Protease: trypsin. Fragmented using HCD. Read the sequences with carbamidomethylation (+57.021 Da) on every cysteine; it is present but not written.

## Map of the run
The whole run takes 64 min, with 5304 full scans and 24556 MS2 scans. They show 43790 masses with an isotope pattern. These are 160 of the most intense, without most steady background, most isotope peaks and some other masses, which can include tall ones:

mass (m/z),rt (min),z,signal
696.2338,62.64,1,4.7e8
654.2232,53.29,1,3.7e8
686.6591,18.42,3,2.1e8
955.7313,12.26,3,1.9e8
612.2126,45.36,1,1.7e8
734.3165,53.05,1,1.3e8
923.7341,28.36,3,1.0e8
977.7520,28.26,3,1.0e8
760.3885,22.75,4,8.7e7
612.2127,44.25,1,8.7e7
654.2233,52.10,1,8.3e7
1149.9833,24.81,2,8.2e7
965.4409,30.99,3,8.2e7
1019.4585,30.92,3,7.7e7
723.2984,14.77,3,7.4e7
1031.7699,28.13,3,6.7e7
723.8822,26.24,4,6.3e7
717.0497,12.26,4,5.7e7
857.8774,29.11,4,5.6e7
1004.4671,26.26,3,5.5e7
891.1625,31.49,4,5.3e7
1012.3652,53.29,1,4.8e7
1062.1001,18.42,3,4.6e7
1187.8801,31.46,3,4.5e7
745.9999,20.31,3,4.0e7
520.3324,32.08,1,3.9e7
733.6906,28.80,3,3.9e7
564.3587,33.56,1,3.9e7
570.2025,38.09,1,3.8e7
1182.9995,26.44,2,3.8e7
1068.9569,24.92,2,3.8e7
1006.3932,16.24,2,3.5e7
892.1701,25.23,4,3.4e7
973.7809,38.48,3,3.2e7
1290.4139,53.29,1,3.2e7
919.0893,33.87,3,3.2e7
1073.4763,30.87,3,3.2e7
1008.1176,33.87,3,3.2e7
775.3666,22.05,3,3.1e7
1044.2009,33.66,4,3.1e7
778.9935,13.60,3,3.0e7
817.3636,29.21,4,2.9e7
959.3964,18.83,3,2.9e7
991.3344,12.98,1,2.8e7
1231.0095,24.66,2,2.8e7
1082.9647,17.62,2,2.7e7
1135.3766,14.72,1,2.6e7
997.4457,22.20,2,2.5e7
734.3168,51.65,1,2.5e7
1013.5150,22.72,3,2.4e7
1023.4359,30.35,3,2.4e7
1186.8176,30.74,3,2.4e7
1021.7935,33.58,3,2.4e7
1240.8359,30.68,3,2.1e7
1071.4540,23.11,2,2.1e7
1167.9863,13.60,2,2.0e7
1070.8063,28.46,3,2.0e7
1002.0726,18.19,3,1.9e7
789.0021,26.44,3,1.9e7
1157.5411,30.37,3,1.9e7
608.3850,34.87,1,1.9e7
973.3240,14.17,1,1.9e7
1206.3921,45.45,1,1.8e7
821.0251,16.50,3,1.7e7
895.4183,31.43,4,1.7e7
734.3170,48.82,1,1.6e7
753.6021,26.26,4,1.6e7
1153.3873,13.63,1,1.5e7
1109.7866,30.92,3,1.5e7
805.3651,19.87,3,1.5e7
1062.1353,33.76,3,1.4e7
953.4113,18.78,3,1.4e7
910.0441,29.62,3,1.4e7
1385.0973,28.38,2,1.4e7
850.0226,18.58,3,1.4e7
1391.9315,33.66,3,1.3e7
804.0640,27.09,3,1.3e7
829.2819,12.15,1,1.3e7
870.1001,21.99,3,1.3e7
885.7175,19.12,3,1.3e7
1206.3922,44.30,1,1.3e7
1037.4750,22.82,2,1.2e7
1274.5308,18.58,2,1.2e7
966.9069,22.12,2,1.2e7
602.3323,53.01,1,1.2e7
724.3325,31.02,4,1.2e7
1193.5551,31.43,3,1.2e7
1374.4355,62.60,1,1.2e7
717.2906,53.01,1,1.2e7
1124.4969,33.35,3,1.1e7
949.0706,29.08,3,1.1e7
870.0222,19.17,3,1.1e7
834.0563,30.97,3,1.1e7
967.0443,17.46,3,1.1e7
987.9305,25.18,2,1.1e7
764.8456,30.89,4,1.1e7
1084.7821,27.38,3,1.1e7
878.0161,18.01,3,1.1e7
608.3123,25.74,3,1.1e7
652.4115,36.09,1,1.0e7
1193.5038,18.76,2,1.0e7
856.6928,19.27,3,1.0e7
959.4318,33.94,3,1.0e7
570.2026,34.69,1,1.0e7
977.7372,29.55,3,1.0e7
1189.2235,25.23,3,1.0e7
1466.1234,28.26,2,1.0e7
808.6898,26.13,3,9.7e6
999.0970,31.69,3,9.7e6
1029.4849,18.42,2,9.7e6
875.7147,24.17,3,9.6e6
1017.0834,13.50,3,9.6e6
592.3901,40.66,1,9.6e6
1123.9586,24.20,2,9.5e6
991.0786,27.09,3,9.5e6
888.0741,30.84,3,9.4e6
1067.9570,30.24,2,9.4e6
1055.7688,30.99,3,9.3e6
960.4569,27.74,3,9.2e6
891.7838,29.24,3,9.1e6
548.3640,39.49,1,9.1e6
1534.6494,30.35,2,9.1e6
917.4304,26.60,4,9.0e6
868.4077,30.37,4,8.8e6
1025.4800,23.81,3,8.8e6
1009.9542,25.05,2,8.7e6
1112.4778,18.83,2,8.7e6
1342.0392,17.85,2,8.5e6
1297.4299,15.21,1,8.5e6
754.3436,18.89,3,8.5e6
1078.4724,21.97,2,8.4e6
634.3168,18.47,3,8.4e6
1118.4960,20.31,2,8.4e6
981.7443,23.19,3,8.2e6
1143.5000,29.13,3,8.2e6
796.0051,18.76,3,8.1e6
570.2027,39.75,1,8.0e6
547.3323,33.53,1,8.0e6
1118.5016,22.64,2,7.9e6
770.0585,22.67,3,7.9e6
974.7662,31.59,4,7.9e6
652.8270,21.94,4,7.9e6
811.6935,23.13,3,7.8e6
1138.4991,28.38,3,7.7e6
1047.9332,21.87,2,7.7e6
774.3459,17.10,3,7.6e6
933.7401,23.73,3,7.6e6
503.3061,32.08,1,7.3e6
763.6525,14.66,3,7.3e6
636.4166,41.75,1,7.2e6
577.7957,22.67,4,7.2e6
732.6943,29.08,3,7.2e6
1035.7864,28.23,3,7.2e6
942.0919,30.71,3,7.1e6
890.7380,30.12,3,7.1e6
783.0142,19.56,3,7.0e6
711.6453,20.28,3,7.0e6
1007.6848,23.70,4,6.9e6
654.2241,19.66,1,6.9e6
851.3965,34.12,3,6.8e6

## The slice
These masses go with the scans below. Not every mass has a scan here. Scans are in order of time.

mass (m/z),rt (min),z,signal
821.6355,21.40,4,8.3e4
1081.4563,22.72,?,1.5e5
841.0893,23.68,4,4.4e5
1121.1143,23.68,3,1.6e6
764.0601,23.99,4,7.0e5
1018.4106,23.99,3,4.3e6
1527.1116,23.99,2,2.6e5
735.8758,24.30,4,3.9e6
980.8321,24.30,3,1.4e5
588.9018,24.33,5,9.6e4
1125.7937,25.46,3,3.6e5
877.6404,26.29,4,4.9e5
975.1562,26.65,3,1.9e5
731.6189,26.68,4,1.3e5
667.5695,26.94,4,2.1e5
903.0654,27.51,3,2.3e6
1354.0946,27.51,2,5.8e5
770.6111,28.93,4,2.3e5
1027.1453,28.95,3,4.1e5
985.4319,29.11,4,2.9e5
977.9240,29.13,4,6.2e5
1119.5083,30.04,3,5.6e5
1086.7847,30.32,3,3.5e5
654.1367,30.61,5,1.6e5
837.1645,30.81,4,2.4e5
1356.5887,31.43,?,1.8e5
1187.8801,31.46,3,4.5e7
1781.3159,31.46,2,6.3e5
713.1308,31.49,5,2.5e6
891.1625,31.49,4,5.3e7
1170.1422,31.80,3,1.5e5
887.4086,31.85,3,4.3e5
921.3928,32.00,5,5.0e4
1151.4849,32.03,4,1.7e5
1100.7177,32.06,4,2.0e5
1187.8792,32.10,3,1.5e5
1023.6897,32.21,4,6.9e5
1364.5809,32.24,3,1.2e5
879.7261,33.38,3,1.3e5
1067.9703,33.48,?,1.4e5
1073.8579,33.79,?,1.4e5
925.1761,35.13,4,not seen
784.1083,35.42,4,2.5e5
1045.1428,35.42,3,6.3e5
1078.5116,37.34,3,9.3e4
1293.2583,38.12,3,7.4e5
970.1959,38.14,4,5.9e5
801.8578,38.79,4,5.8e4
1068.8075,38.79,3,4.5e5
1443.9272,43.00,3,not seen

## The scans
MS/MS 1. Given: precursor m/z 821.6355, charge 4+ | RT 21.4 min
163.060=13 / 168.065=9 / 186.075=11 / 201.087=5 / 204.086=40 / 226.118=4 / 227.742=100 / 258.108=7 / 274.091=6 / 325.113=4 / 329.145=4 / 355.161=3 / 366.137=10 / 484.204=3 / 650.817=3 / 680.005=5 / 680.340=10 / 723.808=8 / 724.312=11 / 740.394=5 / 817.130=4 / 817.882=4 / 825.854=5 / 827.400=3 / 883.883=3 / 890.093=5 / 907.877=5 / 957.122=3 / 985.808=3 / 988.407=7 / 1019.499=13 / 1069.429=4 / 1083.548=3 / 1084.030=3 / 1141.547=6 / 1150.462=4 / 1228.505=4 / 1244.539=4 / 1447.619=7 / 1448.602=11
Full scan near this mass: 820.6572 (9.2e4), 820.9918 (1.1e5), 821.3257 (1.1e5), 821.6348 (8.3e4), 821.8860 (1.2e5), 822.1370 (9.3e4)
Ion assignments: b3 at 258.108 | b4 at 329.145 | y20^3+ at 680.005 | y20^3+ isotope at 680.340 | y8 at 740.394 | p-H2O^4+ at 817.130 | y26^3+ at 827.400 | y28^3+ at 890.093 | y20^2+ at 1019.499 | b15-H2O at 1228.505
Plausible peptides:
- AGEASAESTGAADGAPQEEGEAKKTEAPAAGPEAK (60%)

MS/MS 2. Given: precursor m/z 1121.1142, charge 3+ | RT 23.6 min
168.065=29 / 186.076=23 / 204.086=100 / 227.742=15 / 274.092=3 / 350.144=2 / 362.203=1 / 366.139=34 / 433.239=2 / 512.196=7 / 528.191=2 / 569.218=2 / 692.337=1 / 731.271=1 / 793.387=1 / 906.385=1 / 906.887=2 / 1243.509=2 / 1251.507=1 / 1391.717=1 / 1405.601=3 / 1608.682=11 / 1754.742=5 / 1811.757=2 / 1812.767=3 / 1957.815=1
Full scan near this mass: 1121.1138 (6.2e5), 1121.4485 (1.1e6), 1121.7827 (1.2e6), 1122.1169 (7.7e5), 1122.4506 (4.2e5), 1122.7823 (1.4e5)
Ion assignments: HexNAc-2H2O at 168.065 | HexNAc-H2O at 186.076 | HexNAc at 204.086 | y3 at 362.203 | HexHexNAc at 366.139 | y4 at 433.239 | HexHexNAcFuc at 512.196 | Hex2HexNAc at 528.191 | y6 at 692.337 | y7 at 793.387 | Y2^2+ at 906.385 | Y2^2+ isotope at 906.887 | Y0 at 1405.601 | Y1 at 1608.682 | Y1+Fuc at 1754.742 | Y2 at 1811.757 | Y2 isotope at 1812.767 | Y2+Fuc at 1957.815
Plausible peptides:
- DYGNYTCVATNK with an N-glycan of about 1956 Da, composition not settled (90%)

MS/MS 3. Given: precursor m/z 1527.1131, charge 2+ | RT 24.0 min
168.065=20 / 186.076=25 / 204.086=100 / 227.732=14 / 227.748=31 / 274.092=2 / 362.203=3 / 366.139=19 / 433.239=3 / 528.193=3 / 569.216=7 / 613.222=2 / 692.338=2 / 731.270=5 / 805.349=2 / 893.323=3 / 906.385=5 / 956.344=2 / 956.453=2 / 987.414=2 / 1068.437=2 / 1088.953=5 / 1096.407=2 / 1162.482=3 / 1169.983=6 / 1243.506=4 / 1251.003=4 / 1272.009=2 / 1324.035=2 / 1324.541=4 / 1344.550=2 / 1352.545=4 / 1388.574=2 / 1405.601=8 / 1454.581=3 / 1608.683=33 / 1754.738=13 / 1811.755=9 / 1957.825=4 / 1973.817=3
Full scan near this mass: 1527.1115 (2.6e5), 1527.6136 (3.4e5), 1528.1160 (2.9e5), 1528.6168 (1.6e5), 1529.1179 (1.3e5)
Ion assignments: HexNAc-2H2O at 168.065 | HexNAc-H2O at 186.076 | HexNAc at 204.086 | y3 at 362.203 | HexHexNAc at 366.139 | y4 at 433.239 | Hex2HexNAc at 528.193 | b5 at 613.222 | y6 at 692.338 | Y2^2+ at 906.385 | b8-NH3 at 956.344 | y8 at 956.453 | Y3^2+ at 987.414 | Y4^2+ at 1068.437 | Y0 at 1405.601 | Y1 at 1608.683 | Y1+Fuc at 1754.738 | Y2 at 1811.755 | Y2+Fuc at 1957.825 | Y3 at 1973.817
Plausible peptides:
- DYGN(HexNAc5Hex3Fuc1)YTCVATNK (90%)

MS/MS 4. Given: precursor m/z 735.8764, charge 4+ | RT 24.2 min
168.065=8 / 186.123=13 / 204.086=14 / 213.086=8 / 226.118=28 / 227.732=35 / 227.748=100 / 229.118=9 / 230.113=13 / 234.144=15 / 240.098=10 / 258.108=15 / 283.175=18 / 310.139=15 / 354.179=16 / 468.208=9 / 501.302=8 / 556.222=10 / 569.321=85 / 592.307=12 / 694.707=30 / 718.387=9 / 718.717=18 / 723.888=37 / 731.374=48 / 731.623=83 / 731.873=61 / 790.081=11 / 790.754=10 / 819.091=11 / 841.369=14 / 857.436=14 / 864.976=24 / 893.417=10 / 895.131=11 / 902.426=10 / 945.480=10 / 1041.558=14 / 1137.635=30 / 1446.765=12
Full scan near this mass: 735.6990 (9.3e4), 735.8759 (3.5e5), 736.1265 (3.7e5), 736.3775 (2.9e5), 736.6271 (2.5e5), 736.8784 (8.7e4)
Ion assignments: int. GK at 186.123 | int. PD at 213.086 | int. PQ at 226.118 | int. LD at 229.118 | a2 at 230.113 | y2 at 234.144 | b2-H2O at 240.098 | b2 at 258.108 | int. PGK at 283.175 | int. PPD at 310.139 | int. PQQ at 354.179 | b4-H2O at 468.208 | y5 at 501.302 | b5-NH3 at 556.222 | y11^2+ at 569.321 | int. PGKPPD at 592.307 | y20^3+ at 694.707 | y21^3+ at 718.387 | y21^3+ isotope at 718.717 | y14^2+ at 723.888 | p-H2O^4+ at 731.374 | p-NH3^4+ at 731.623 | p-NH3^4+ isotope at 731.873 | y23^3+ at 790.081 | y24^3+ at 819.091 | b8-H2O at 841.369 | y25^3+ at 857.436 | y17^2+ at 864.976 | b17-H2O^2+ at 893.417 | y26^3+ at 895.131 | b17^2+ at 902.426 | y20^2+ at 1041.558 | y11 at 1137.635 | y14 at 1446.765
Plausible peptides:
- QELDSSQAPQQPGKPPDPGRPTQPGLSK (90%)

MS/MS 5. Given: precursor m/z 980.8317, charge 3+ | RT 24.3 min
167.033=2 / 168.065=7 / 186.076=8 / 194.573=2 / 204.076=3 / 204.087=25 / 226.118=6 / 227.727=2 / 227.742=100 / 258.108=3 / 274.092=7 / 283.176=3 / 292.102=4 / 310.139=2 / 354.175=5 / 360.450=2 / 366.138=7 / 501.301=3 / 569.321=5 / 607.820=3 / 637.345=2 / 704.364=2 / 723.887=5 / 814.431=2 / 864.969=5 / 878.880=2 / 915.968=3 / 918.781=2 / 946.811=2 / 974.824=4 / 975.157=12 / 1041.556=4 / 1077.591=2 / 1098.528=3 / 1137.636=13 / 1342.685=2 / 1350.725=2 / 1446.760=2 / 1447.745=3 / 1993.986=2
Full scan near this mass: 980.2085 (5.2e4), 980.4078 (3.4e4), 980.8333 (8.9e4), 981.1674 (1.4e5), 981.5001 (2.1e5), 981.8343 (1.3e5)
Same neutral mass as scan 4, in a different charge state and at about the same time. Recurring here: scan 4's b2, y5, y11, y11^2+, y14, y14^2+, y17^2+ and y20^2+.
Ion assignments: b2 at 258.108 | int. PGK at 283.176 | int. PPD at 310.139 | int. PQQ at 354.175 | y5 at 501.301 | y11^2+ at 569.321 | y14^2+ at 723.887 | y17^2+ at 864.969 | p-H2O^3+ at 974.824 | p-NH3^3+ at 975.157 | y20^2+ at 1041.556 | y11 at 1137.636 | y14 at 1446.760
Plausible peptides:
- QELDSSQAPQQPGKPPDPGRPTQPGLSK (60%)

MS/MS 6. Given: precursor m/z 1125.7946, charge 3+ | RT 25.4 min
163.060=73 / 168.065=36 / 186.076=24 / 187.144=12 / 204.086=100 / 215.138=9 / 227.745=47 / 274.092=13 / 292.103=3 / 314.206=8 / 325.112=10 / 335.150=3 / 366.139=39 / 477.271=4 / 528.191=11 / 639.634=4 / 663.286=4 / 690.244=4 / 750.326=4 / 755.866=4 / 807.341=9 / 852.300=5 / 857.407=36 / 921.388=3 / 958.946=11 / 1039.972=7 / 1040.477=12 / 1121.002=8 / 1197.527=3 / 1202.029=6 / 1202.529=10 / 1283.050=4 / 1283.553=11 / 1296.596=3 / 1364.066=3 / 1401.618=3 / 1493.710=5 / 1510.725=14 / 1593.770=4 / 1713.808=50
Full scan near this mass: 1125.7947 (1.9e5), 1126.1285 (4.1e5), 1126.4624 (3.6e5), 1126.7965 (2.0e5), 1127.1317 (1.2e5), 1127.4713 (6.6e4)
Ion assignments: HexNAc-2H2O at 168.065 | HexNAc-H2O at 186.076 | a2 at 187.144 | HexNAc at 204.086 | b2 at 215.138 | b3 at 314.206 | y2 at 335.150 | HexHexNAc at 366.139 | b4 at 477.271 | Hex2HexNAc at 528.191 | Y2^3+ at 639.634 | y5 at 663.286 | y6 at 750.326 | Y0^2+ at 755.866 | y7 at 807.341 | Y1^2+ at 857.407 | y8 at 921.388 | Y2^2+ at 958.946 | Y3^2+ at 1039.972 | Y3^2+ isotope at 1040.477 | Y4^2+ at 1121.002 | y10 at 1197.527 | Y5^2+ at 1202.029 | Y5^2+ isotope at 1202.529 | y11 at 1296.596 | Y0 at 1510.725 | Y1 at 1713.808
Plausible peptides:
- TIVYLNGSAQECR with an N-glycan of about 1865 Da, composition not settled (90%)

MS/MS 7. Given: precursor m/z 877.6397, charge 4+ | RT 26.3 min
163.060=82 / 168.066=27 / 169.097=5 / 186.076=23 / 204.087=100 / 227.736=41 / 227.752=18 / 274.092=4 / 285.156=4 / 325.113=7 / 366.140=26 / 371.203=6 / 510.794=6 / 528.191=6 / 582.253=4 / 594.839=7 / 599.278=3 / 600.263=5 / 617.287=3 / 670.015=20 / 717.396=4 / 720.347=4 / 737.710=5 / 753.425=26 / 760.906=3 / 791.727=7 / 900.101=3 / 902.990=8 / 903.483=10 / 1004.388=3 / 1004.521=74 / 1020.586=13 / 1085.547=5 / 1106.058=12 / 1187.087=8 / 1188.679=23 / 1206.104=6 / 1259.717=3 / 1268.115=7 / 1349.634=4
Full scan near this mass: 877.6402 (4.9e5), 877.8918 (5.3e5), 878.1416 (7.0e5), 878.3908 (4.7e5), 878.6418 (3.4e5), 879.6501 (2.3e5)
Ion assignments: HexNAc-2H2O at 168.066 | int. AP at 169.097 | HexNAc-H2O at 186.076 | HexNAc at 204.087 | b3 at 285.156 | HexHexNAc at 366.140 | y3 at 371.203 | y10^2+ at 510.794 | Hex2HexNAc at 528.191 | y12^2+ at 594.839 | b7-H2O at 599.278 | b7-NH3 at 600.263 | b7 at 617.287 | Y1^3+ at 670.015 | y15^2+ at 717.396 | Y2^3+ at 737.710 | y7 at 753.425 | y16^2+ at 760.906 | Y3^3+ at 791.727 | Y0^2+ at 902.990 | Y1^2+ at 1004.521 | y10 at 1020.586 | Y2^2+ at 1106.058 | Y3^2+ at 1187.087 | y12 at 1188.679 | y13 at 1259.717 | Y4^2+ at 1268.115
Plausible peptides:
- GN(HexNAc2Hex8)LSSSAPAPAVPTALHSK (90%)

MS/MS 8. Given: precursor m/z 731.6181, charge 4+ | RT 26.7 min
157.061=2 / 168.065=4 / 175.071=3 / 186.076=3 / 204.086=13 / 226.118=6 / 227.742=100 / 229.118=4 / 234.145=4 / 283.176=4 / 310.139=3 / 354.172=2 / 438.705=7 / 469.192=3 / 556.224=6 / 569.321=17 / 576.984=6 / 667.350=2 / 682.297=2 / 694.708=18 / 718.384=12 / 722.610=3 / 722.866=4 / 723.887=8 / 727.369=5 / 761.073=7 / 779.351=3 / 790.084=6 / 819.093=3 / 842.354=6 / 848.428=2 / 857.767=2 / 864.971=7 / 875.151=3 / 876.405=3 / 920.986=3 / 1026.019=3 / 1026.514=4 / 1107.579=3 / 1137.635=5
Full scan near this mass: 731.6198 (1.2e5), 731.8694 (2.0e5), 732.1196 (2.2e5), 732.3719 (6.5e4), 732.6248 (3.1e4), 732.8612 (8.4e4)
Against scan 4, this peptide measures about 17.03 Da lighter. The peaks in common include scan 4's y11, y11^2+, y14^2+, y17^2+, y20^3+, y21^3+, y23^3+ and y24^3+.
Ion assignments: y2 at 234.145 | int. PGK at 283.176 | int. PPD at 310.139 | b4 at 469.192 | b5 at 556.224 | y11^2+ at 569.321 | y17^3+ at 576.984 | y20^3+ at 694.708 | y21^3+ at 718.384 | y14^2+ at 723.887 | y22^3+ at 761.073 | y23^3+ at 790.084 | y24^3+ at 819.093 | b8 at 842.354 | y17^2+ at 864.971 | y11 at 1137.635
Plausible peptides:
- (pyro)-QELDSSQAPQQPGKPPDPGRPTQPGLSK (90%)

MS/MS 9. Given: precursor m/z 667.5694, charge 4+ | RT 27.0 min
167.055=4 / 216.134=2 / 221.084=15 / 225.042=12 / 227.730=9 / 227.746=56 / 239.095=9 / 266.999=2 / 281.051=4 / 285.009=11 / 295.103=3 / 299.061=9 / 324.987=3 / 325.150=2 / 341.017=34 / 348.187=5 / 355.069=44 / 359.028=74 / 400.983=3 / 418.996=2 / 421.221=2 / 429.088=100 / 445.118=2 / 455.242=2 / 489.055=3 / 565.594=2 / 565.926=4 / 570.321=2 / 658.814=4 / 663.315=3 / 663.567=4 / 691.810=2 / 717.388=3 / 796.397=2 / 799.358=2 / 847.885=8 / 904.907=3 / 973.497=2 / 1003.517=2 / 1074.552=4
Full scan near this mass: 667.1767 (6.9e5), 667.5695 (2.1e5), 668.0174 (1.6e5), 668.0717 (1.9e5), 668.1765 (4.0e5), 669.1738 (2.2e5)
Ion assignments: b2 at 216.134 | b9-H2O^2+ at 421.221 | y15^3+ at 565.594 | y15^3+ isotope at 565.926 | b6 at 570.321 | y11^2+ at 663.315 | y12^2+ at 691.810 | y14^2+ at 799.358 | y15^2+ at 847.885 | y16^2+ at 904.907 | b10 at 973.497
Plausible peptides:
- SKAPSVSTTNPSQGEDLKMDEGNFK (90%)

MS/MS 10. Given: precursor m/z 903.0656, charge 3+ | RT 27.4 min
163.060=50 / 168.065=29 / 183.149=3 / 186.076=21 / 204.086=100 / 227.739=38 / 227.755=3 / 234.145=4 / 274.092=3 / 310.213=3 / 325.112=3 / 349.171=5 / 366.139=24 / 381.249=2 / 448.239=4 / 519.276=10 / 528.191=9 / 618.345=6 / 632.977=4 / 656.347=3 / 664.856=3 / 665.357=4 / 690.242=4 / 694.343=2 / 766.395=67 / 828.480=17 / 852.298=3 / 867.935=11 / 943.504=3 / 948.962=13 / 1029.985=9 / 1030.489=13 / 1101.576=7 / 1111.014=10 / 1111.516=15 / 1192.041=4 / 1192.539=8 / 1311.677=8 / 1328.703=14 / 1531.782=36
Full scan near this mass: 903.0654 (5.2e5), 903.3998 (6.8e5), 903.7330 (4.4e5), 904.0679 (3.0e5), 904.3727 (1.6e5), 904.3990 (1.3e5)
Ion assignments: HexNAc-2H2O at 168.065 | HexNAc-H2O at 186.076 | HexNAc at 204.086 | y2 at 234.145 | int. PIV at 310.213 | y3 at 349.171 | HexHexNAc at 366.139 | int. PIVA at 381.249 | y4 at 448.239 | y5 at 519.276 | Hex2HexNAc at 528.191 | y6 at 618.345 | Y3^3+ at 632.977 | Y0^2+ at 664.856 | Y0^2+ isotope at 665.357 | b7-NH3 at 694.343 | Y1^2+ at 766.395 | y8 at 828.480 | Y2^2+ at 867.935 | y9 at 943.504 | Y3^2+ at 948.962 | Y4^2+ at 1029.985 | Y4^2+ isotope at 1030.489 | y11 at 1101.576 | Y5^2+ at 1111.014 | Y5^2+ isotope at 1111.516 | Y0 at 1328.703 | Y1 at 1531.782
Plausible peptides:
- LNGTDPIVAVDSK with an N-glycan of about 1378 Da, composition not settled (90%)

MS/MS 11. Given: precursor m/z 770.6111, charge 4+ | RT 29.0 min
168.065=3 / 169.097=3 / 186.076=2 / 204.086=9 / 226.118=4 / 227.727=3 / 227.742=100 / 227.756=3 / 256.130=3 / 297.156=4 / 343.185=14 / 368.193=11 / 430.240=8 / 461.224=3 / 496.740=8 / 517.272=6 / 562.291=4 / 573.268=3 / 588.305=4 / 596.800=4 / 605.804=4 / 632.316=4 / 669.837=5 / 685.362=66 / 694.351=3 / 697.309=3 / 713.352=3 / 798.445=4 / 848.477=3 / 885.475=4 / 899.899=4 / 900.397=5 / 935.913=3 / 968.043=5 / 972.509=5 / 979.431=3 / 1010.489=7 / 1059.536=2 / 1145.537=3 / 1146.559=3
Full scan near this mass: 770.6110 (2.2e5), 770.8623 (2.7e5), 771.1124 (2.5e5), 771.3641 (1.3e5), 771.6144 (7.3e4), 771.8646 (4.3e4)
Ion assignments: int. PA at 169.097 | b3 at 226.118 | int. PAS at 256.130 | b4 at 297.156 | y7^2+ at 343.185 | b5 at 368.193 | y4 at 430.240 | y5 at 517.272 | y6 at 588.305 | y7 at 685.362 | b9 at 694.351 | y8 at 798.445 | y9 at 885.475 | y19^2+ at 899.899 | y19^2+ isotope at 900.397 | y10 at 972.509 | b13 at 1010.489 | y11 at 1059.536
Plausible peptides:
- GPAAAPASASASALSAGSSSSCSSSSSLPASPASR (90%)

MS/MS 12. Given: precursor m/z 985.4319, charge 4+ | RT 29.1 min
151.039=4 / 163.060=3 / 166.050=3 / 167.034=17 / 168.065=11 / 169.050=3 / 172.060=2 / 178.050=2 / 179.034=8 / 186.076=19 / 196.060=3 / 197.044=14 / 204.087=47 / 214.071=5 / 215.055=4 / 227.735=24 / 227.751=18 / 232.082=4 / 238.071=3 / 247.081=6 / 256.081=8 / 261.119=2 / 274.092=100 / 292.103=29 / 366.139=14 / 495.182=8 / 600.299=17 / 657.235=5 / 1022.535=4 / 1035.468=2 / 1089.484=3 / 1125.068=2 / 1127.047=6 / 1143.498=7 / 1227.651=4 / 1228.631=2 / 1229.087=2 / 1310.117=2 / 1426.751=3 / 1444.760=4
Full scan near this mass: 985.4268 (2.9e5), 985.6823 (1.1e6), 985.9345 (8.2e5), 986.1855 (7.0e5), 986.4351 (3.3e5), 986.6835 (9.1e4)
Ion assignments: none
Plausible peptides: none found

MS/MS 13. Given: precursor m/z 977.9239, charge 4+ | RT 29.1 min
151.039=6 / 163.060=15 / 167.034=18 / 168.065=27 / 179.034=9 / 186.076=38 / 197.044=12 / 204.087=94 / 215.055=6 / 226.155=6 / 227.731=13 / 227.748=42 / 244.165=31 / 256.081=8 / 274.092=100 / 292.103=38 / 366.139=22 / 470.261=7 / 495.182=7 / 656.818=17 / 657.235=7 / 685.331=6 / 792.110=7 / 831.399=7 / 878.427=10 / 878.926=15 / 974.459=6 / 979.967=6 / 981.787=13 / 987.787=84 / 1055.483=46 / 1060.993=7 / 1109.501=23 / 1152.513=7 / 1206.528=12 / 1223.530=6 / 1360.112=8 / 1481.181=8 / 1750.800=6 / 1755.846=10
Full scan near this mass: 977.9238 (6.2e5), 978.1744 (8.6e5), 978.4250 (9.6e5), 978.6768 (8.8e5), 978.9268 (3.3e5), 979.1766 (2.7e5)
Ion assignments: none
Plausible peptides: unidentified

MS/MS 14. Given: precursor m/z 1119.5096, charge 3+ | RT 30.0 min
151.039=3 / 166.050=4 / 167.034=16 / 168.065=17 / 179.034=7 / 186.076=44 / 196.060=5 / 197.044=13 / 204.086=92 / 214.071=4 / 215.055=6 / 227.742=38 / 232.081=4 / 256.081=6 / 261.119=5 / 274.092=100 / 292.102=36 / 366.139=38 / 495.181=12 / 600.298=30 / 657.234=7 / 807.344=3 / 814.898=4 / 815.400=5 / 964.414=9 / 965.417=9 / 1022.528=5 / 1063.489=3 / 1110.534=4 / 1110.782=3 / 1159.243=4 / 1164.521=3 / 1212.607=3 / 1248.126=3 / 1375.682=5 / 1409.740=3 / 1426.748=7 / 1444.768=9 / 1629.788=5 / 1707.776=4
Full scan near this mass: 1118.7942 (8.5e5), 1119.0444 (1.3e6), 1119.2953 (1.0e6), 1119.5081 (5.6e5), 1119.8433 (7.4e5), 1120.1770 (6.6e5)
Ion assignments: none
Plausible peptides: no reliable match

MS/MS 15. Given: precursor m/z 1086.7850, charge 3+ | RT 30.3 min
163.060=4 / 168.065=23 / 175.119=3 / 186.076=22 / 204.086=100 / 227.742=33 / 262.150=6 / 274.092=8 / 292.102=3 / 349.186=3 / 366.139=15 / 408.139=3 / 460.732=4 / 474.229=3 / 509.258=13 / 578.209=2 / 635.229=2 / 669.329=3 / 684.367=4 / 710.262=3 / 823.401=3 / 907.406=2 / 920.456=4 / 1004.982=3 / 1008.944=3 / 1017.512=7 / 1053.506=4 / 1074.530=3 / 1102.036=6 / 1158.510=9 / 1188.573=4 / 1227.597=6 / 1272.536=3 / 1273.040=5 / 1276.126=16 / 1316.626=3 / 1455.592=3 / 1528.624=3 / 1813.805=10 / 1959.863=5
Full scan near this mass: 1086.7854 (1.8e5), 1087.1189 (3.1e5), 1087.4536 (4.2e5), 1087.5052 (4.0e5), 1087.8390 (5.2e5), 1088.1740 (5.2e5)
Ion assignments: HexNAc-2H2O at 168.065 | y1 at 175.119 | HexNAc-H2O at 186.076 | HexNAc at 204.086 | y2 at 262.150 | HexHexNAc at 366.139 | y4 at 474.229 | y6 at 684.367 | Y1^2+ at 907.406 | Y2^2+ at 1008.944 | y11-H2O at 1316.626 | Y1 at 1813.805 | Y1+Fuc at 1959.863
Plausible peptides:
- FENQTCFPLPDSR plus an N-glycan near 1648 Da; its composition is open (90%)

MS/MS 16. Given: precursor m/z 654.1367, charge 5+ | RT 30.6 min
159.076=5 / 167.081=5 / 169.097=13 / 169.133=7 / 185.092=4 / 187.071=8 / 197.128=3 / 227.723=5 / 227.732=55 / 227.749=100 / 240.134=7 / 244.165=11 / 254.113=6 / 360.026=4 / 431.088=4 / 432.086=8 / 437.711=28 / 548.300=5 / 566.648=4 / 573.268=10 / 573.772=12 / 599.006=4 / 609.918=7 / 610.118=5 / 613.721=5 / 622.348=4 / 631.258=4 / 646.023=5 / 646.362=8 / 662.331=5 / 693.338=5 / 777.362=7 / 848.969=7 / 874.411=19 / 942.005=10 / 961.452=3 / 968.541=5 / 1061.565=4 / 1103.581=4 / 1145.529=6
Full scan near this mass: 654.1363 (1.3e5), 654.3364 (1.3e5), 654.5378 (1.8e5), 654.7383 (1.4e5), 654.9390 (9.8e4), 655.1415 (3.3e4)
Ion assignments: a2 at 159.076 | b2 at 187.071 | int. PAA at 240.134 | y2 at 244.165 | y8^2+ at 437.711 | y11^2+ at 573.268 | y11^2+ isotope at 573.772 | int. PDTTSE at 631.258 | y6 at 662.331 | y7 at 777.362 | y8 at 874.411 | b18^2+ at 942.005 | y9 at 961.452 | b21^2+ at 1061.565 | y11 at 1145.529
Plausible peptides:
- ADPVLLNNHSN(deam)LKPAPTVPAAPSSPDTTSEPK (30%)
- ADPVLLN(deam)NHSNLKPAPTVPAAPSSPDTTSEPK (25%)
- ADPVLLNN(deam)HSNLKPAPTVPAAPSSPDTTSEPK (25%)
Positional isomers that this scan does not fully resolve.

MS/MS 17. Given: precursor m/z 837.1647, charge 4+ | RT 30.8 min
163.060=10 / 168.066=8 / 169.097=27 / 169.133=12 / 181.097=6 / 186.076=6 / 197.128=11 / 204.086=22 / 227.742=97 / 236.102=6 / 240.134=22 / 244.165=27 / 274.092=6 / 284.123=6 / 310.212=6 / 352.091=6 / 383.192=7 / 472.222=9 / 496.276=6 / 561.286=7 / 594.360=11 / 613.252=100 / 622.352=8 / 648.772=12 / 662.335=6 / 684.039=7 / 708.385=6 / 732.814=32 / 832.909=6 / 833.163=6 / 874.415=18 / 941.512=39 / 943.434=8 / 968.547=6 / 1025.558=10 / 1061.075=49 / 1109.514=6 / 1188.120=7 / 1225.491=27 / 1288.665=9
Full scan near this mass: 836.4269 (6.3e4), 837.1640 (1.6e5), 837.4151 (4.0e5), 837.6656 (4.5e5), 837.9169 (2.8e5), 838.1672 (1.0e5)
Ion assignments: int. PA at 169.097 | int. PV-CO at 169.133 | int. PV at 197.128 | int. PAA at 240.134 | y2 at 244.165 | b3 at 284.123 | int. PVL at 310.212 | int. PSS(ph) at 352.091 | b4 at 383.192 | y9-H3PO4^2+ at 472.222 | b5 at 496.276 | y5 at 561.286 | y11^2+ at 613.252 | y12^2+ at 648.772 | y6 at 662.335 | b20^3+ at 684.039 | y14^2+ at 732.814 | p-NH3^4+ at 832.909 | p-NH3^4+ isotope at 833.163 | y8 at 874.415 | b18^2+ at 941.512 | y9-H3PO4 at 943.434 | b20^2+ at 1025.558 | b21^2+ at 1061.075 | y11 at 1225.491 | b12 at 1288.665
Plausible peptides:
- ADPVLLNNHSNLKPAPTVPAAPSS(ph)PDTTSEPK (90%)

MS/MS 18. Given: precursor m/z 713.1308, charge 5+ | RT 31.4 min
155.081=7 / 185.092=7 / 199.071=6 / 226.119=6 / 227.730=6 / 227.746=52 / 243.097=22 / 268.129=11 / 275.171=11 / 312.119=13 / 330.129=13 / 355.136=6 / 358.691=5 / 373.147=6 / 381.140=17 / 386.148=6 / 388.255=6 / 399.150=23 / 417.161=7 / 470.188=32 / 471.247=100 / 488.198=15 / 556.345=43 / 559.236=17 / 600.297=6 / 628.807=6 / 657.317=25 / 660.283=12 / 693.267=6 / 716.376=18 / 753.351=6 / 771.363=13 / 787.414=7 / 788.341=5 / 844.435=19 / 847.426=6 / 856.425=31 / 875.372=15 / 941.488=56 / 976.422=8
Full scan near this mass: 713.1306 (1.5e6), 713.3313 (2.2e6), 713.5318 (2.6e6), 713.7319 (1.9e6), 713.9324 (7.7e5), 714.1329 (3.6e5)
Ion assignments: int. PG at 155.081 | int. SP at 185.092 | int. PGA at 226.119 | b2 at 243.097 | y3 at 275.171 | b3-H2O at 312.119 | b3 at 330.129 | y7^2+ at 358.691 | int. PGAC at 386.148 | y4 at 388.255 | b4-H2O at 399.150 | b4 at 417.161 | b5-H2O at 470.188 | y10^2+ at 471.247 | b5 at 488.198 | y6 at 556.345 | b6 at 559.236 | y14^2+ at 600.297 | y15^2+ at 628.807 | y16^2+ at 657.317 | b7 at 660.283 | y7 at 716.376 | y8 at 787.414 | b8 at 788.341 | y9 at 844.435 | y20-H2O^2+ at 847.426 | y20^2+ at 856.425 | b9 at 875.372 | y10 at 941.488
Plausible peptides:
- (ac)-AESSAATQSPSVSSSSSGAEPSTLGGGGGSPGACPALGAK (90%)

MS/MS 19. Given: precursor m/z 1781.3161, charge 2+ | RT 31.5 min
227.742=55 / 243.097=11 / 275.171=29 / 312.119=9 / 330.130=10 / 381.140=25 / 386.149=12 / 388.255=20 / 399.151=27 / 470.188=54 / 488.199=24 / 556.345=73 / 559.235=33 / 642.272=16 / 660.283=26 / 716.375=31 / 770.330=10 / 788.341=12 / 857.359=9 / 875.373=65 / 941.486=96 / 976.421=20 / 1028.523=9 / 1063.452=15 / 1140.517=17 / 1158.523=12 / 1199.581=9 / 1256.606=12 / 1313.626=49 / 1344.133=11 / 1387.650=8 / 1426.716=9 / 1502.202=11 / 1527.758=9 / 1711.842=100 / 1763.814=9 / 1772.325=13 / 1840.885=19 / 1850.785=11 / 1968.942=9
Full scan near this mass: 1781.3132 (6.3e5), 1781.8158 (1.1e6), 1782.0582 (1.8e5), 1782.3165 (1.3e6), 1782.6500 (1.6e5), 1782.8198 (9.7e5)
Same neutral mass as scan 18, at another charge and at about the same time. Recurring here: that scan's b7, b8, b9, y3, y4, y6, y7 and y10.
Ion assignments: b2 at 243.097 | y3 at 275.171 | b3-H2O at 312.119 | b3 at 330.130 | int. PGAC at 386.149 | y4 at 388.255 | b4-H2O at 399.151 | b5-H2O at 470.188 | b5 at 488.199 | y6 at 556.345 | b6 at 559.235 | b7-H2O at 642.272 | b7 at 660.283 | y7 at 716.375 | b8-H2O at 770.330 | b8 at 788.341 | b9-H2O at 857.359 | b9 at 875.373 | y10 at 941.486 | y11 at 1028.523 | b12-H2O at 1140.517 | b12 at 1158.523 | y14 at 1199.581 | y15 at 1256.606 | y16 at 1313.626 | y31^2+ at 1344.133 | y32^2+ at 1387.650 | y17 at 1426.716 | y34^2+ at 1502.202 | y18 at 1527.758 | y20 at 1711.842 | p-H2O^2+ at 1772.325 | y21 at 1840.885 | b20 at 1850.785 | y23 at 1968.942
Plausible peptides:
- (ac)-AESSAATQSPSVSSSSSGAEPSTLGGGGGSPGACPALGAK (99%)

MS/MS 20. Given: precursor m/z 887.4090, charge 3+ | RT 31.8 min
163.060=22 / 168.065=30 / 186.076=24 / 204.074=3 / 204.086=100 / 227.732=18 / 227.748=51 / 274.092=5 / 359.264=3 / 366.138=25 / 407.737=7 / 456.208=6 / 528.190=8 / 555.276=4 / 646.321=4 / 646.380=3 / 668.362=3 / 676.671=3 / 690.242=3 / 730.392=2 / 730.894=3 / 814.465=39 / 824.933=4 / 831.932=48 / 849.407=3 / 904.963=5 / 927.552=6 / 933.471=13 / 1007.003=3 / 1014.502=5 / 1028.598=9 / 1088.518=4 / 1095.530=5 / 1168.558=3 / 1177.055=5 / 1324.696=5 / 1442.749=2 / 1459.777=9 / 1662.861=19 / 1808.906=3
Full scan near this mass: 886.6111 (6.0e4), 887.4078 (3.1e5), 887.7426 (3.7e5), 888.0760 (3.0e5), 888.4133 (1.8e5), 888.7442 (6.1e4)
Ion assignments: HexNAc-2H2O at 168.065 | HexNAc-H2O at 186.076 | HexNAc at 204.086 | y3 at 359.264 | HexHexNAc at 366.138 | y8^2+ at 407.737 | int. PASAE at 456.208 | Hex2HexNAc at 528.190 | int. PASAEV at 555.276 | b6 at 646.321 | y6 at 646.380 | Y3^3+ at 676.671 | Y0^2+ at 730.392 | Y0^2+ isotope at 730.894 | y8 at 814.465 | Y1^2+ at 831.932 | Y1+Fuc^2+ at 904.963 | y9 at 927.552 | Y2^2+ at 933.471 | Y3^2+ at 1014.502 | y10 at 1028.598 | Y4^2+ at 1095.530 | Y0 at 1459.777 | Y1 at 1662.861 | Y1+Fuc at 1808.906
Plausible peptides:
- VSNMTLPASAEVLK carrying about 1200 Da of N-glycan of unsettled composition (90%)

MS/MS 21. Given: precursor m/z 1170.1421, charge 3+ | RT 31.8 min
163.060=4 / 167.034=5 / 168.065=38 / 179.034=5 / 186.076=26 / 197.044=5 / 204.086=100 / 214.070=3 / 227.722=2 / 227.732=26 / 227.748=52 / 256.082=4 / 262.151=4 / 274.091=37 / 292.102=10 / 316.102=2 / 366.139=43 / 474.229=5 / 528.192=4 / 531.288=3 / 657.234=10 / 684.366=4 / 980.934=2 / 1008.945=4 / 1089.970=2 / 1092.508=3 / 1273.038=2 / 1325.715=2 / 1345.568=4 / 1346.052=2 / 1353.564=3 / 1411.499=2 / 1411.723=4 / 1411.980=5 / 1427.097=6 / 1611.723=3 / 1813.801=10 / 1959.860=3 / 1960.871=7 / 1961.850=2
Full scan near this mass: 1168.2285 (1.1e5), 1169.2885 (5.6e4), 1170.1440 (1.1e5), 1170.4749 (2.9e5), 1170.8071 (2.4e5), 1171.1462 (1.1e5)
Ion assignments: HexNAc-2H2O at 168.065 | HexNAc-H2O at 186.076 | HexNAc at 204.086 | y2 at 262.151 | NeuAc-H2O at 274.091 | NeuAc at 292.102 | HexHexNAc at 366.139 | y4 at 474.229 | Hex2HexNAc at 528.192 | HexHexNAcNeuAc at 657.234 | y6 at 684.366 | Y2^2+ at 1008.945 | Y3^2+ at 1089.970 | y9 at 1092.508 | Y1 at 1813.801 | Y1+Fuc at 1959.860 | Y1+Fuc isotope at 1960.871
Plausible peptides:
- FEN(HexNAc4Hex4Fuc1NeuAc1)QTCFPLPDSR (90%)

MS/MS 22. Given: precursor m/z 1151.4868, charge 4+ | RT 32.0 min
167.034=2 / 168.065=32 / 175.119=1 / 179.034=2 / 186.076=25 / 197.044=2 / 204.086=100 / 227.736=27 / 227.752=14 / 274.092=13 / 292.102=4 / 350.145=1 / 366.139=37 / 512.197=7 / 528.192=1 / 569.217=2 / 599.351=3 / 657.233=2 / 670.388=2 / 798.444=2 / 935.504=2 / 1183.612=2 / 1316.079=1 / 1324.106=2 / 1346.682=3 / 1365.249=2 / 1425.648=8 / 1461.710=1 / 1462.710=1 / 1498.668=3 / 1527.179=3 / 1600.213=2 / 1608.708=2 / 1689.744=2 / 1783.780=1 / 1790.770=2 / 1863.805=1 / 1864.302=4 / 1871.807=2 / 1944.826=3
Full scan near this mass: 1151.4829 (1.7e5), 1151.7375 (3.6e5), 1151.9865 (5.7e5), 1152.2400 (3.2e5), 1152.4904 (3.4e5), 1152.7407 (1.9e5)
Ion assignments: HexNAc-2H2O at 168.065 | y1 at 175.119 | HexNAc-H2O at 186.076 | HexNAc at 204.086 | HexHexNAc at 366.139 | HexHexNAcFuc at 512.197 | Hex2HexNAc at 528.192 | y5 at 599.351 | y6 at 670.388 | y7 at 798.444 | y8 at 935.504 | y10 at 1183.612 | Y0^2+ at 1324.106 | y11 at 1346.682 | Y1^2+ at 1425.648 | y12 at 1461.710 | y12 isotope at 1462.710 | Y1+Fuc^2+ at 1498.668 | Y2^2+ at 1527.179 | Y2+Fuc^2+ at 1600.213
Plausible peptides:
- ANDSDQGANAEIDYTFHQAPEVVR plus an N-glycan near 1956 Da; its composition is open (90%)

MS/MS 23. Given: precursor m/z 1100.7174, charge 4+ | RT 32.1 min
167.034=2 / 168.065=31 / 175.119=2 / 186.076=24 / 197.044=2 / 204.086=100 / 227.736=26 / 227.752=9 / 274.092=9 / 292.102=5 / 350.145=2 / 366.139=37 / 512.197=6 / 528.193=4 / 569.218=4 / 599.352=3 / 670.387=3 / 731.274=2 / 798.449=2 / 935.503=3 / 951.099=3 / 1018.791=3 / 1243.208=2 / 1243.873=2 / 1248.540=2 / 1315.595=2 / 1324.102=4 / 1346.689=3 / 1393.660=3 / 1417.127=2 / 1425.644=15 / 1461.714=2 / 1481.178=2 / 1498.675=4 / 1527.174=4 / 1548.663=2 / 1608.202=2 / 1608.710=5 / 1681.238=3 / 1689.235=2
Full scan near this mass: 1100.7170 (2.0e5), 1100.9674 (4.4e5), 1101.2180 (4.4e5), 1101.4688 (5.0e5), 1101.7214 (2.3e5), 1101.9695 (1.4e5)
Ion assignments: HexNAc-2H2O at 168.065 | y1 at 175.119 | HexNAc-H2O at 186.076 | HexNAc at 204.086 | HexHexNAc at 366.139 | HexHexNAcFuc at 512.197 | Hex2HexNAc at 528.193 | y5 at 599.352 | y6 at 670.387 | y7 at 798.449 | y8 at 935.503 | Y0^2+ at 1324.102 | y11 at 1346.689 | Y1^2+ at 1425.644 | y12 at 1461.714 | Y1+Fuc^2+ at 1498.675 | Y2^2+ at 1527.174 | Y3^2+ at 1608.202 | Y3^2+ isotope at 1608.710 | Y4^2+ at 1689.235
Plausible peptides:
- ANDSDQGANAEIDYTFHQAPEVVR plus an N-glycan near 1753 Da; its composition is open (90%)

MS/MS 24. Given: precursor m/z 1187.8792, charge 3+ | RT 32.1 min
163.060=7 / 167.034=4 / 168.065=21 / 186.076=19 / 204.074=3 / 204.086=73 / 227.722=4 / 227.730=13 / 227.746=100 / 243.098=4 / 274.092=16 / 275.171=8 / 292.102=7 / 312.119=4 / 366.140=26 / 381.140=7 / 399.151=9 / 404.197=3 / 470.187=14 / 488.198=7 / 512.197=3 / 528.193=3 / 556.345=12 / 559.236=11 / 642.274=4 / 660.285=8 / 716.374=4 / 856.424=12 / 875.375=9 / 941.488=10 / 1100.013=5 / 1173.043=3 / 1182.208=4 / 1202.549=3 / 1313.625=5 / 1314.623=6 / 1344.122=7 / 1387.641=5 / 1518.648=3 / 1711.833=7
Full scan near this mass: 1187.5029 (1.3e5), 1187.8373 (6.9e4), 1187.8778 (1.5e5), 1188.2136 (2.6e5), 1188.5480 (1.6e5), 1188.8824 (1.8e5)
Same neutral mass as scan 18, at another charge. Recurring here: that scan's b6, b7, b9, y3, y6, y7, y10 and y20^2+.
Ion assignments: b2 at 243.098 | y3 at 275.171 | b3-H2O at 312.119 | b4-H2O at 399.151 | b5-H2O at 470.187 | b5 at 488.198 | y6 at 556.345 | b6 at 559.236 | b7-H2O at 642.274 | b7 at 660.285 | y7 at 716.374 | y20^2+ at 856.424 | b9 at 875.375 | y10 at 941.488 | p-NH3^3+ at 1182.208 | y28^2+ at 1202.549 | y16 at 1313.625 | y16 isotope at 1314.623 | y31^2+ at 1344.122 | y32^2+ at 1387.641 | y20 at 1711.833
Plausible peptides:
- (ac)-AESSAATQSPSVSSSSSGAEPSTLGGGGGSPGACPALGAK (90%)

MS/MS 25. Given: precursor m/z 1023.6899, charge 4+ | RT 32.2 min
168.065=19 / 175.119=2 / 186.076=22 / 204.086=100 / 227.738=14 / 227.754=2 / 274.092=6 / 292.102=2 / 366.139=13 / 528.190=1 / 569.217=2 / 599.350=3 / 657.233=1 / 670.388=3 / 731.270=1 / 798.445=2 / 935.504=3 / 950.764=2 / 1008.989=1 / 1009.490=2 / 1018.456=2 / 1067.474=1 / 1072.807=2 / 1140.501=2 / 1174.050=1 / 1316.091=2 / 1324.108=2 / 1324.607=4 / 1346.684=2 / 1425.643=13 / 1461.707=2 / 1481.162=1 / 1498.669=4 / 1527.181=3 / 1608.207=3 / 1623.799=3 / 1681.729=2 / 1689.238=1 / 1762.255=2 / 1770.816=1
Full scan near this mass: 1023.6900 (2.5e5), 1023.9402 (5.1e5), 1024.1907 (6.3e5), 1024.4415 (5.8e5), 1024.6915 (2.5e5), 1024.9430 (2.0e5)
Ion assignments: HexNAc-2H2O at 168.065 | y1 at 175.119 | HexNAc-H2O at 186.076 | HexNAc at 204.086 | HexHexNAc at 366.139 | Hex2HexNAc at 528.190 | y5 at 599.350 | y6 at 670.388 | y7 at 798.445 | y8 at 935.504 | Y1^3+ at 950.764 | y18^2+ at 1008.989 | y18^2+ isotope at 1009.490 | Y2^3+ at 1018.456 | y21^2+ at 1174.050 | Y0^2+ at 1324.108 | Y0^2+ isotope at 1324.607 | y11 at 1346.684 | Y1^2+ at 1425.643 | y12 at 1461.707 | Y1+Fuc^2+ at 1498.669 | Y2^2+ at 1527.181 | Y3^2+ at 1608.207 | Y4^2+ at 1689.238
Plausible peptides:
- ANDSDQGANAEIDYTFHQAPEVVR plus an N-glycan near 1445 Da; its composition is open (90%)

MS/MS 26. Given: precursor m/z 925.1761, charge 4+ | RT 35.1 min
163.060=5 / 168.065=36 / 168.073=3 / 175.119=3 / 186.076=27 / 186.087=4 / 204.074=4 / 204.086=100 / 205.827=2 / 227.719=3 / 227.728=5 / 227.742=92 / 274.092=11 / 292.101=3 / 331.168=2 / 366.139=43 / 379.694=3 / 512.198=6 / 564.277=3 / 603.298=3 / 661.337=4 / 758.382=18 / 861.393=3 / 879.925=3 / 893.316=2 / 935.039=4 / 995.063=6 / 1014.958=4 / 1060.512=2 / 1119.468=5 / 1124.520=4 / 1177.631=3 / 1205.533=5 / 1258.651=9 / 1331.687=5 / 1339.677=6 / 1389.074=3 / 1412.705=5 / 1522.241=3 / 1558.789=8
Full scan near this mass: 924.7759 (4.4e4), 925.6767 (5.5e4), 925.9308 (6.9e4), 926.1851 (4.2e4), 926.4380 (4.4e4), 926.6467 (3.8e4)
Ion assignments: b2-H2O at 168.073 | y1 at 175.119 | b2 at 186.087 | y5^2+ at 331.168 | y6^2+ at 379.694 | y4 at 564.277 | y5 at 661.337 | y6 at 758.382 | y17^2+ at 879.925 | y9 at 1060.512 | b12 at 1119.468
Plausible peptides:
- GQPGSAYDGTGQPSAAYLSMSQGAVANANSTPPPYER (60%)

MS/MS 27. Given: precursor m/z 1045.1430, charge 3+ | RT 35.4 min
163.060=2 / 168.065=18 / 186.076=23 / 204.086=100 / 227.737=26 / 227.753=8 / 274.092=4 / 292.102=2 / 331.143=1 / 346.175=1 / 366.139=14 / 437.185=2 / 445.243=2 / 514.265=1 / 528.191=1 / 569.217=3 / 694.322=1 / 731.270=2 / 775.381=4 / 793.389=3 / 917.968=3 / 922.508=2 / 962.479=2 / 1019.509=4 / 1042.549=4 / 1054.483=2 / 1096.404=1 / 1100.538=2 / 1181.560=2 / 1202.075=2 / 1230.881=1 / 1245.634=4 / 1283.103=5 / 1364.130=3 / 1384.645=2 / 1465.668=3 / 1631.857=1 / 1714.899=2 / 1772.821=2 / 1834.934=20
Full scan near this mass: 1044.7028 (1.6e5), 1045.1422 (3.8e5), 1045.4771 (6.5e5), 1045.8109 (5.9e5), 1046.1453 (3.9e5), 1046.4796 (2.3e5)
Ion assignments: HexNAc-2H2O at 168.065 | HexNAc-H2O at 186.076 | HexNAc at 204.086 | int. CVA at 331.143 | HexHexNAc at 366.139 | b3 at 437.185 | Hex2HexNAc at 528.191 | b6 at 694.322 | b7-H2O at 775.381 | b7 at 793.389 | Y1^2+ at 917.968 | Y2^2+ at 1019.509 | Y3^2+ at 1100.538 | Y4^2+ at 1181.560 | Y0 at 1631.857 | Y1 at 1834.934
Plausible peptides:
- YLCVASVPSVPGLNR with an N-glycan of about 1502 Da, composition not settled (90%)

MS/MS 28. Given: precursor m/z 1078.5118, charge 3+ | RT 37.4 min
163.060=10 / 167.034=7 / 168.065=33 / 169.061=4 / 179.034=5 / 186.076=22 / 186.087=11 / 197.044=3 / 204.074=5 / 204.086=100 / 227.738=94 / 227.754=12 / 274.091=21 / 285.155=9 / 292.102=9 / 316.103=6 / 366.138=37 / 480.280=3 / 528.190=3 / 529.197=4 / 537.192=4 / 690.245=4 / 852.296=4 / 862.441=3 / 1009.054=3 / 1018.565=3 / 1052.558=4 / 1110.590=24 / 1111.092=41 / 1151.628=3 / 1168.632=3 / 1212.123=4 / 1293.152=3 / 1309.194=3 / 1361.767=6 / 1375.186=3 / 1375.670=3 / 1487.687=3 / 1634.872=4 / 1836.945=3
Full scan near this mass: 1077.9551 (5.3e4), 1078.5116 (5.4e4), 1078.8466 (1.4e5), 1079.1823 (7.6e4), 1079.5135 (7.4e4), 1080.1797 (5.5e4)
Ion assignments: HexNAc-2H2O at 168.065 | b2-NH3 at 169.061 | HexNAc-H2O at 186.076 | b2 at 186.087 | HexNAc at 204.086 | b3 at 285.155 | HexHexNAc at 366.138 | y4 at 480.280 | Hex2HexNAc at 528.190 | Y3^3+ at 862.441 | Y0^2+ at 1009.054 | Y1^2+ at 1110.590 | Y1^2+ isotope at 1111.092 | b12 at 1168.632 | Y2^2+ at 1212.123 | Y3^2+ at 1293.152
Plausible peptides:
- GQVVTTDGTPLVGVNVSFVK, glycosylated (about 1216 Da of glycan, composition uncertain) (90%)

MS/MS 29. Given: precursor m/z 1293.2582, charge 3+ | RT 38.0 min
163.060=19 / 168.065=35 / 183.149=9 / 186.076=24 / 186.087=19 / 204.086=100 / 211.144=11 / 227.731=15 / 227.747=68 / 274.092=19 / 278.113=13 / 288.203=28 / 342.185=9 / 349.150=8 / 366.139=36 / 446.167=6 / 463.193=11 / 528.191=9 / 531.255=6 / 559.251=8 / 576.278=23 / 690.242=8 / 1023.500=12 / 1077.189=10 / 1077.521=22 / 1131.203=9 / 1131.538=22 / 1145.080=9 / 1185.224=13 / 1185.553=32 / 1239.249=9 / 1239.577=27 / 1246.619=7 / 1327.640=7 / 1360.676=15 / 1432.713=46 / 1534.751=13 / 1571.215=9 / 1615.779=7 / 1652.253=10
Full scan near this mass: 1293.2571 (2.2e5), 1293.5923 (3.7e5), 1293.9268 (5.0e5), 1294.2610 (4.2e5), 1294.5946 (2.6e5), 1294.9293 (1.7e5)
Ion assignments: HexNAc-2H2O at 168.065 | int. LP-CO at 183.149 | HexNAc-H2O at 186.076 | b2 at 186.087 | HexNAc at 204.086 | int. LP at 211.144 | int. NY at 278.113 | y2 at 288.203 | int. PIM at 342.185 | b3 at 349.150 | HexHexNAc at 366.139 | b4-NH3 at 446.167 | b4 at 463.193 | Hex2HexNAc at 528.191 | b5-NH3 at 559.251 | b5 at 576.278 | Y3^3+ at 1077.189 | Y3^3+ isotope at 1077.521 | Y4^3+ at 1131.203 | Y4^3+ isotope at 1131.538 | Y5^3+ at 1185.224 | Y5^3+ isotope at 1185.553 | Y1^2+ at 1432.713
Plausible peptides:
- ANYNLPIMVTDSGKPPMTNITDLR, glycosylated (about 1216 Da of glycan, composition uncertain) (90%)

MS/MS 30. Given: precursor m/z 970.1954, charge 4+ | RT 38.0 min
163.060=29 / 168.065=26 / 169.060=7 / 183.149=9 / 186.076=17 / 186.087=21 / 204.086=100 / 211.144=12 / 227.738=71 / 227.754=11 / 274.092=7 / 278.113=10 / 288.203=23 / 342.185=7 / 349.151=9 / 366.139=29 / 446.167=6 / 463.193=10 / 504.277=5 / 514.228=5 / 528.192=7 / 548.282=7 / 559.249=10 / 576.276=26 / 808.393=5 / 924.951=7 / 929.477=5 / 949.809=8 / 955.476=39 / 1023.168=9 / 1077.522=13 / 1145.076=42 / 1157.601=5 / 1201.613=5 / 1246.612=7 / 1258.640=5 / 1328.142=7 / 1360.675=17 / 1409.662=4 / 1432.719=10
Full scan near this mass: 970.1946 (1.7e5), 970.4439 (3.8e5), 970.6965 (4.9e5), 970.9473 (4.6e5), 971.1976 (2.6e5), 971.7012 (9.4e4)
Ion assignments: HexNAc-2H2O at 168.065 | b2-NH3 at 169.060 | int. LP-CO at 183.149 | HexNAc-H2O at 186.076 | b2 at 186.087 | HexNAc at 204.086 | int. LP at 211.144 | int. NY at 278.113 | y2 at 288.203 | int. PIM at 342.185 | b3 at 349.151 | HexHexNAc at 366.139 | b4-NH3 at 446.167 | b4 at 463.193 | y4 at 504.277 | Hex2HexNAc at 528.192 | a5 at 548.282 | b5-NH3 at 559.249 | b5 at 576.276 | Y1^3+ at 955.476 | Y2^3+ at 1023.168 | y10 at 1157.601 | Y1^2+ at 1432.719
Plausible peptides:
- ANYNLPIMVTDSGKPPMTNITDLR plus an N-glycan near 1216 Da; its composition is open (90%)

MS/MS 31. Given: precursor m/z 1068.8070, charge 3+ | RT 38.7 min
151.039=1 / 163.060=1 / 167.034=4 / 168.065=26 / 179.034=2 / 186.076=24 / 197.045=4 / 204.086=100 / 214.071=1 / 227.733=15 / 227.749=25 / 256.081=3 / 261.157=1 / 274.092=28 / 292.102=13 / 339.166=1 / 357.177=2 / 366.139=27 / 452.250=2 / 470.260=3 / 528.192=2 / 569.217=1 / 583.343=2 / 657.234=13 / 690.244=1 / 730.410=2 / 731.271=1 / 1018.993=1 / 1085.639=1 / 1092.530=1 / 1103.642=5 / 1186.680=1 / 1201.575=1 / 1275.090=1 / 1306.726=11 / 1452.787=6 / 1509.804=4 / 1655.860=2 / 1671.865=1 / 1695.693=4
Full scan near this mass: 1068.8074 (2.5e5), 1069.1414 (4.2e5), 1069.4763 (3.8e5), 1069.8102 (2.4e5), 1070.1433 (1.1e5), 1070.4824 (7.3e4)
Ion assignments: HexNAc-2H2O at 168.065 | HexNAc-H2O at 186.076 | HexNAc at 204.086 | y2 at 261.157 | NeuAc-H2O at 274.092 | NeuAc at 292.102 | b3-H2O at 339.166 | b3 at 357.177 | HexHexNAc at 366.139 | b4-H2O at 452.250 | b4 at 470.260 | Hex2HexNAc at 528.192 | b5 at 583.343 | HexHexNAcNeuAc at 657.234 | b6 at 730.410 | Y0 at 1103.642 | Y1 at 1306.726 | Y1+Fuc at 1452.787 | Y2 at 1509.804 | Y2+Fuc at 1655.860 | Y3 at 1671.865
Plausible peptides:
- ELNILFLN(HexNAc5Hex4Fuc1NeuAc1)K (90%)

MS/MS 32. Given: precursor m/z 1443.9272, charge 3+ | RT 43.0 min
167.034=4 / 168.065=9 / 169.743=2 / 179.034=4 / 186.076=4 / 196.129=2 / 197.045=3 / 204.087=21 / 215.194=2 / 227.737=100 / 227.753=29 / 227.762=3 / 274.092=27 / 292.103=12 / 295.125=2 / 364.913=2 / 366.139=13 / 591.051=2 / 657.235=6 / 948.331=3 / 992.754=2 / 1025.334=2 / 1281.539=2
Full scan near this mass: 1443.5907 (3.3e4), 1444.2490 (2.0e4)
Ion assignments: none
Plausible peptides: unidentified

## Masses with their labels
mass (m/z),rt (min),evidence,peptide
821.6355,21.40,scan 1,AGEASAESTGAADGAPQEEGEAKKTEAPAAGPEAK (uncertain)
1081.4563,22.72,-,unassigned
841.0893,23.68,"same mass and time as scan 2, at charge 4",DYGNYTCVATNK plus an N-glycan near 1956 Da; its composition is open
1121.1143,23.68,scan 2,"DYGNYTCVATNK with an N-glycan of about 1956 Da, composition not settled"
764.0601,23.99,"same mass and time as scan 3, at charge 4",DYGN(HexNAc5Hex3Fuc1)YTCVATNK
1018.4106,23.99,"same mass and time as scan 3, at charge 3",DYGN(HexNAc5Hex3Fuc1)YTCVATNK
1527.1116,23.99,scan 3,DYGN(HexNAc5Hex3Fuc1)YTCVATNK
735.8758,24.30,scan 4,QELDSSQAPQQPGKPPDPGRPTQPGLSK
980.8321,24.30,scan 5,QELDSSQAPQQPGKPPDPGRPTQPGLSK (uncertain)
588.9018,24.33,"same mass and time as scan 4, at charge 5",QELDSSQAPQQPGKPPDPGRPTQPGLSK
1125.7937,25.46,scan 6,TIVYLNGSAQECR plus an N-glycan near 1865 Da; its composition is open
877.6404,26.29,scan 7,GN(HexNAc2Hex8)LSSSAPAPAVPTALHSK
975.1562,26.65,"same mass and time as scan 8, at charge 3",(pyro)-QELDSSQAPQQPGKPPDPGRPTQPGLSK
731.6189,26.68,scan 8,(pyro)-QELDSSQAPQQPGKPPDPGRPTQPGLSK
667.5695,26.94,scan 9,SKAPSVSTTNPSQGEDLKMDEGNFK
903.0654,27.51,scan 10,LNGTDPIVAVDSK plus an N-glycan near 1378 Da; its composition is open
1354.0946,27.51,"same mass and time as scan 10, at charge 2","LNGTDPIVAVDSK, glycosylated (about 1378 Da of glycan, composition uncertain)"
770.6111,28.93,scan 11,GPAAAPASASASALSAGSSSSCSSSSSLPASPASR
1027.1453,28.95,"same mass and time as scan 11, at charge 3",GPAAAPASASASALSAGSSSSCSSSSSLPASPASR
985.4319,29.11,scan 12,unassigned
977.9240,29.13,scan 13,unassigned
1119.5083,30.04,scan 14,unassigned
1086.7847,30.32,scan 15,FENQTCFPLPDSR plus an N-glycan near 1648 Da; its composition is open
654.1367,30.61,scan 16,ADPVLLNNHSN(deam)LKPAPTVPAAPSSPDTTSEPK (only a guess)
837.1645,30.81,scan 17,ADPVLLNNHSNLKPAPTVPAAPSS(ph)PDTTSEPK
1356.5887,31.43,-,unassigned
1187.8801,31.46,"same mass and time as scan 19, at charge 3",(ac)-AESSAATQSPSVSSSSSGAEPSTLGGGGGSPGACPALGAK
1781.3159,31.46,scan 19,(ac)-AESSAATQSPSVSSSSSGAEPSTLGGGGGSPGACPALGAK
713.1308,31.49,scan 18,(ac)-AESSAATQSPSVSSSSSGAEPSTLGGGGGSPGACPALGAK
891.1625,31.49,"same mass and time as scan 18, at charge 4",(ac)-AESSAATQSPSVSSSSSGAEPSTLGGGGGSPGACPALGAK
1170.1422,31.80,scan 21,FEN(HexNAc4Hex4Fuc1NeuAc1)QTCFPLPDSR
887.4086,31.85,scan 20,"VSNMTLPASAEVLK with an N-glycan of about 1200 Da, composition not settled"
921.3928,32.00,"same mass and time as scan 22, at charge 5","ANDSDQGANAEIDYTFHQAPEVVR with an N-glycan of about 1956 Da, composition not settled"
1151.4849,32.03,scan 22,ANDSDQGANAEIDYTFHQAPEVVR carrying about 1956 Da of N-glycan of unsettled composition
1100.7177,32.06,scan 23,ANDSDQGANAEIDYTFHQAPEVVR plus an N-glycan near 1753 Da; its composition is open
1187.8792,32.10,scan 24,(ac)-AESSAATQSPSVSSSSSGAEPSTLGGGGGSPGACPALGAK
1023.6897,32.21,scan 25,"ANDSDQGANAEIDYTFHQAPEVVR, glycosylated (about 1445 Da of glycan, composition uncertain)"
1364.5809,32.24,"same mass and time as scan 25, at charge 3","ANDSDQGANAEIDYTFHQAPEVVR with an N-glycan of about 1445 Da, composition not settled"
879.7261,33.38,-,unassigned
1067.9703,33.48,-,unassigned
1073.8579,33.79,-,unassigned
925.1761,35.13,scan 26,GQPGSAYDGTGQPSAAYLSMSQGAVANANSTPPPYER (uncertain)
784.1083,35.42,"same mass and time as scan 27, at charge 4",YLCVASVPSVPGLNR plus an N-glycan near 1502 Da; its composition is open
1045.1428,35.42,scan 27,"YLCVASVPSVPGLNR with an N-glycan of about 1502 Da, composition not settled"
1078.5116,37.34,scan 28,GQVVTTDGTPLVGVNVSFVK carrying about 1216 Da of N-glycan of unsettled composition
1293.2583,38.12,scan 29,ANYNLPIMVTDSGKPPMTNITDLR carrying about 1216 Da of N-glycan of unsettled composition
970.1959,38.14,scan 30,"ANYNLPIMVTDSGKPPMTNITDLR, glycosylated (about 1216 Da of glycan, composition uncertain)"
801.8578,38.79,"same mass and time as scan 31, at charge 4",ELNILFLN(HexNAc5Hex4Fuc1NeuAc1)K
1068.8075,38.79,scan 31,ELNILFLN(HexNAc5Hex4Fuc1NeuAc1)K
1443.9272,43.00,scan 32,unassigned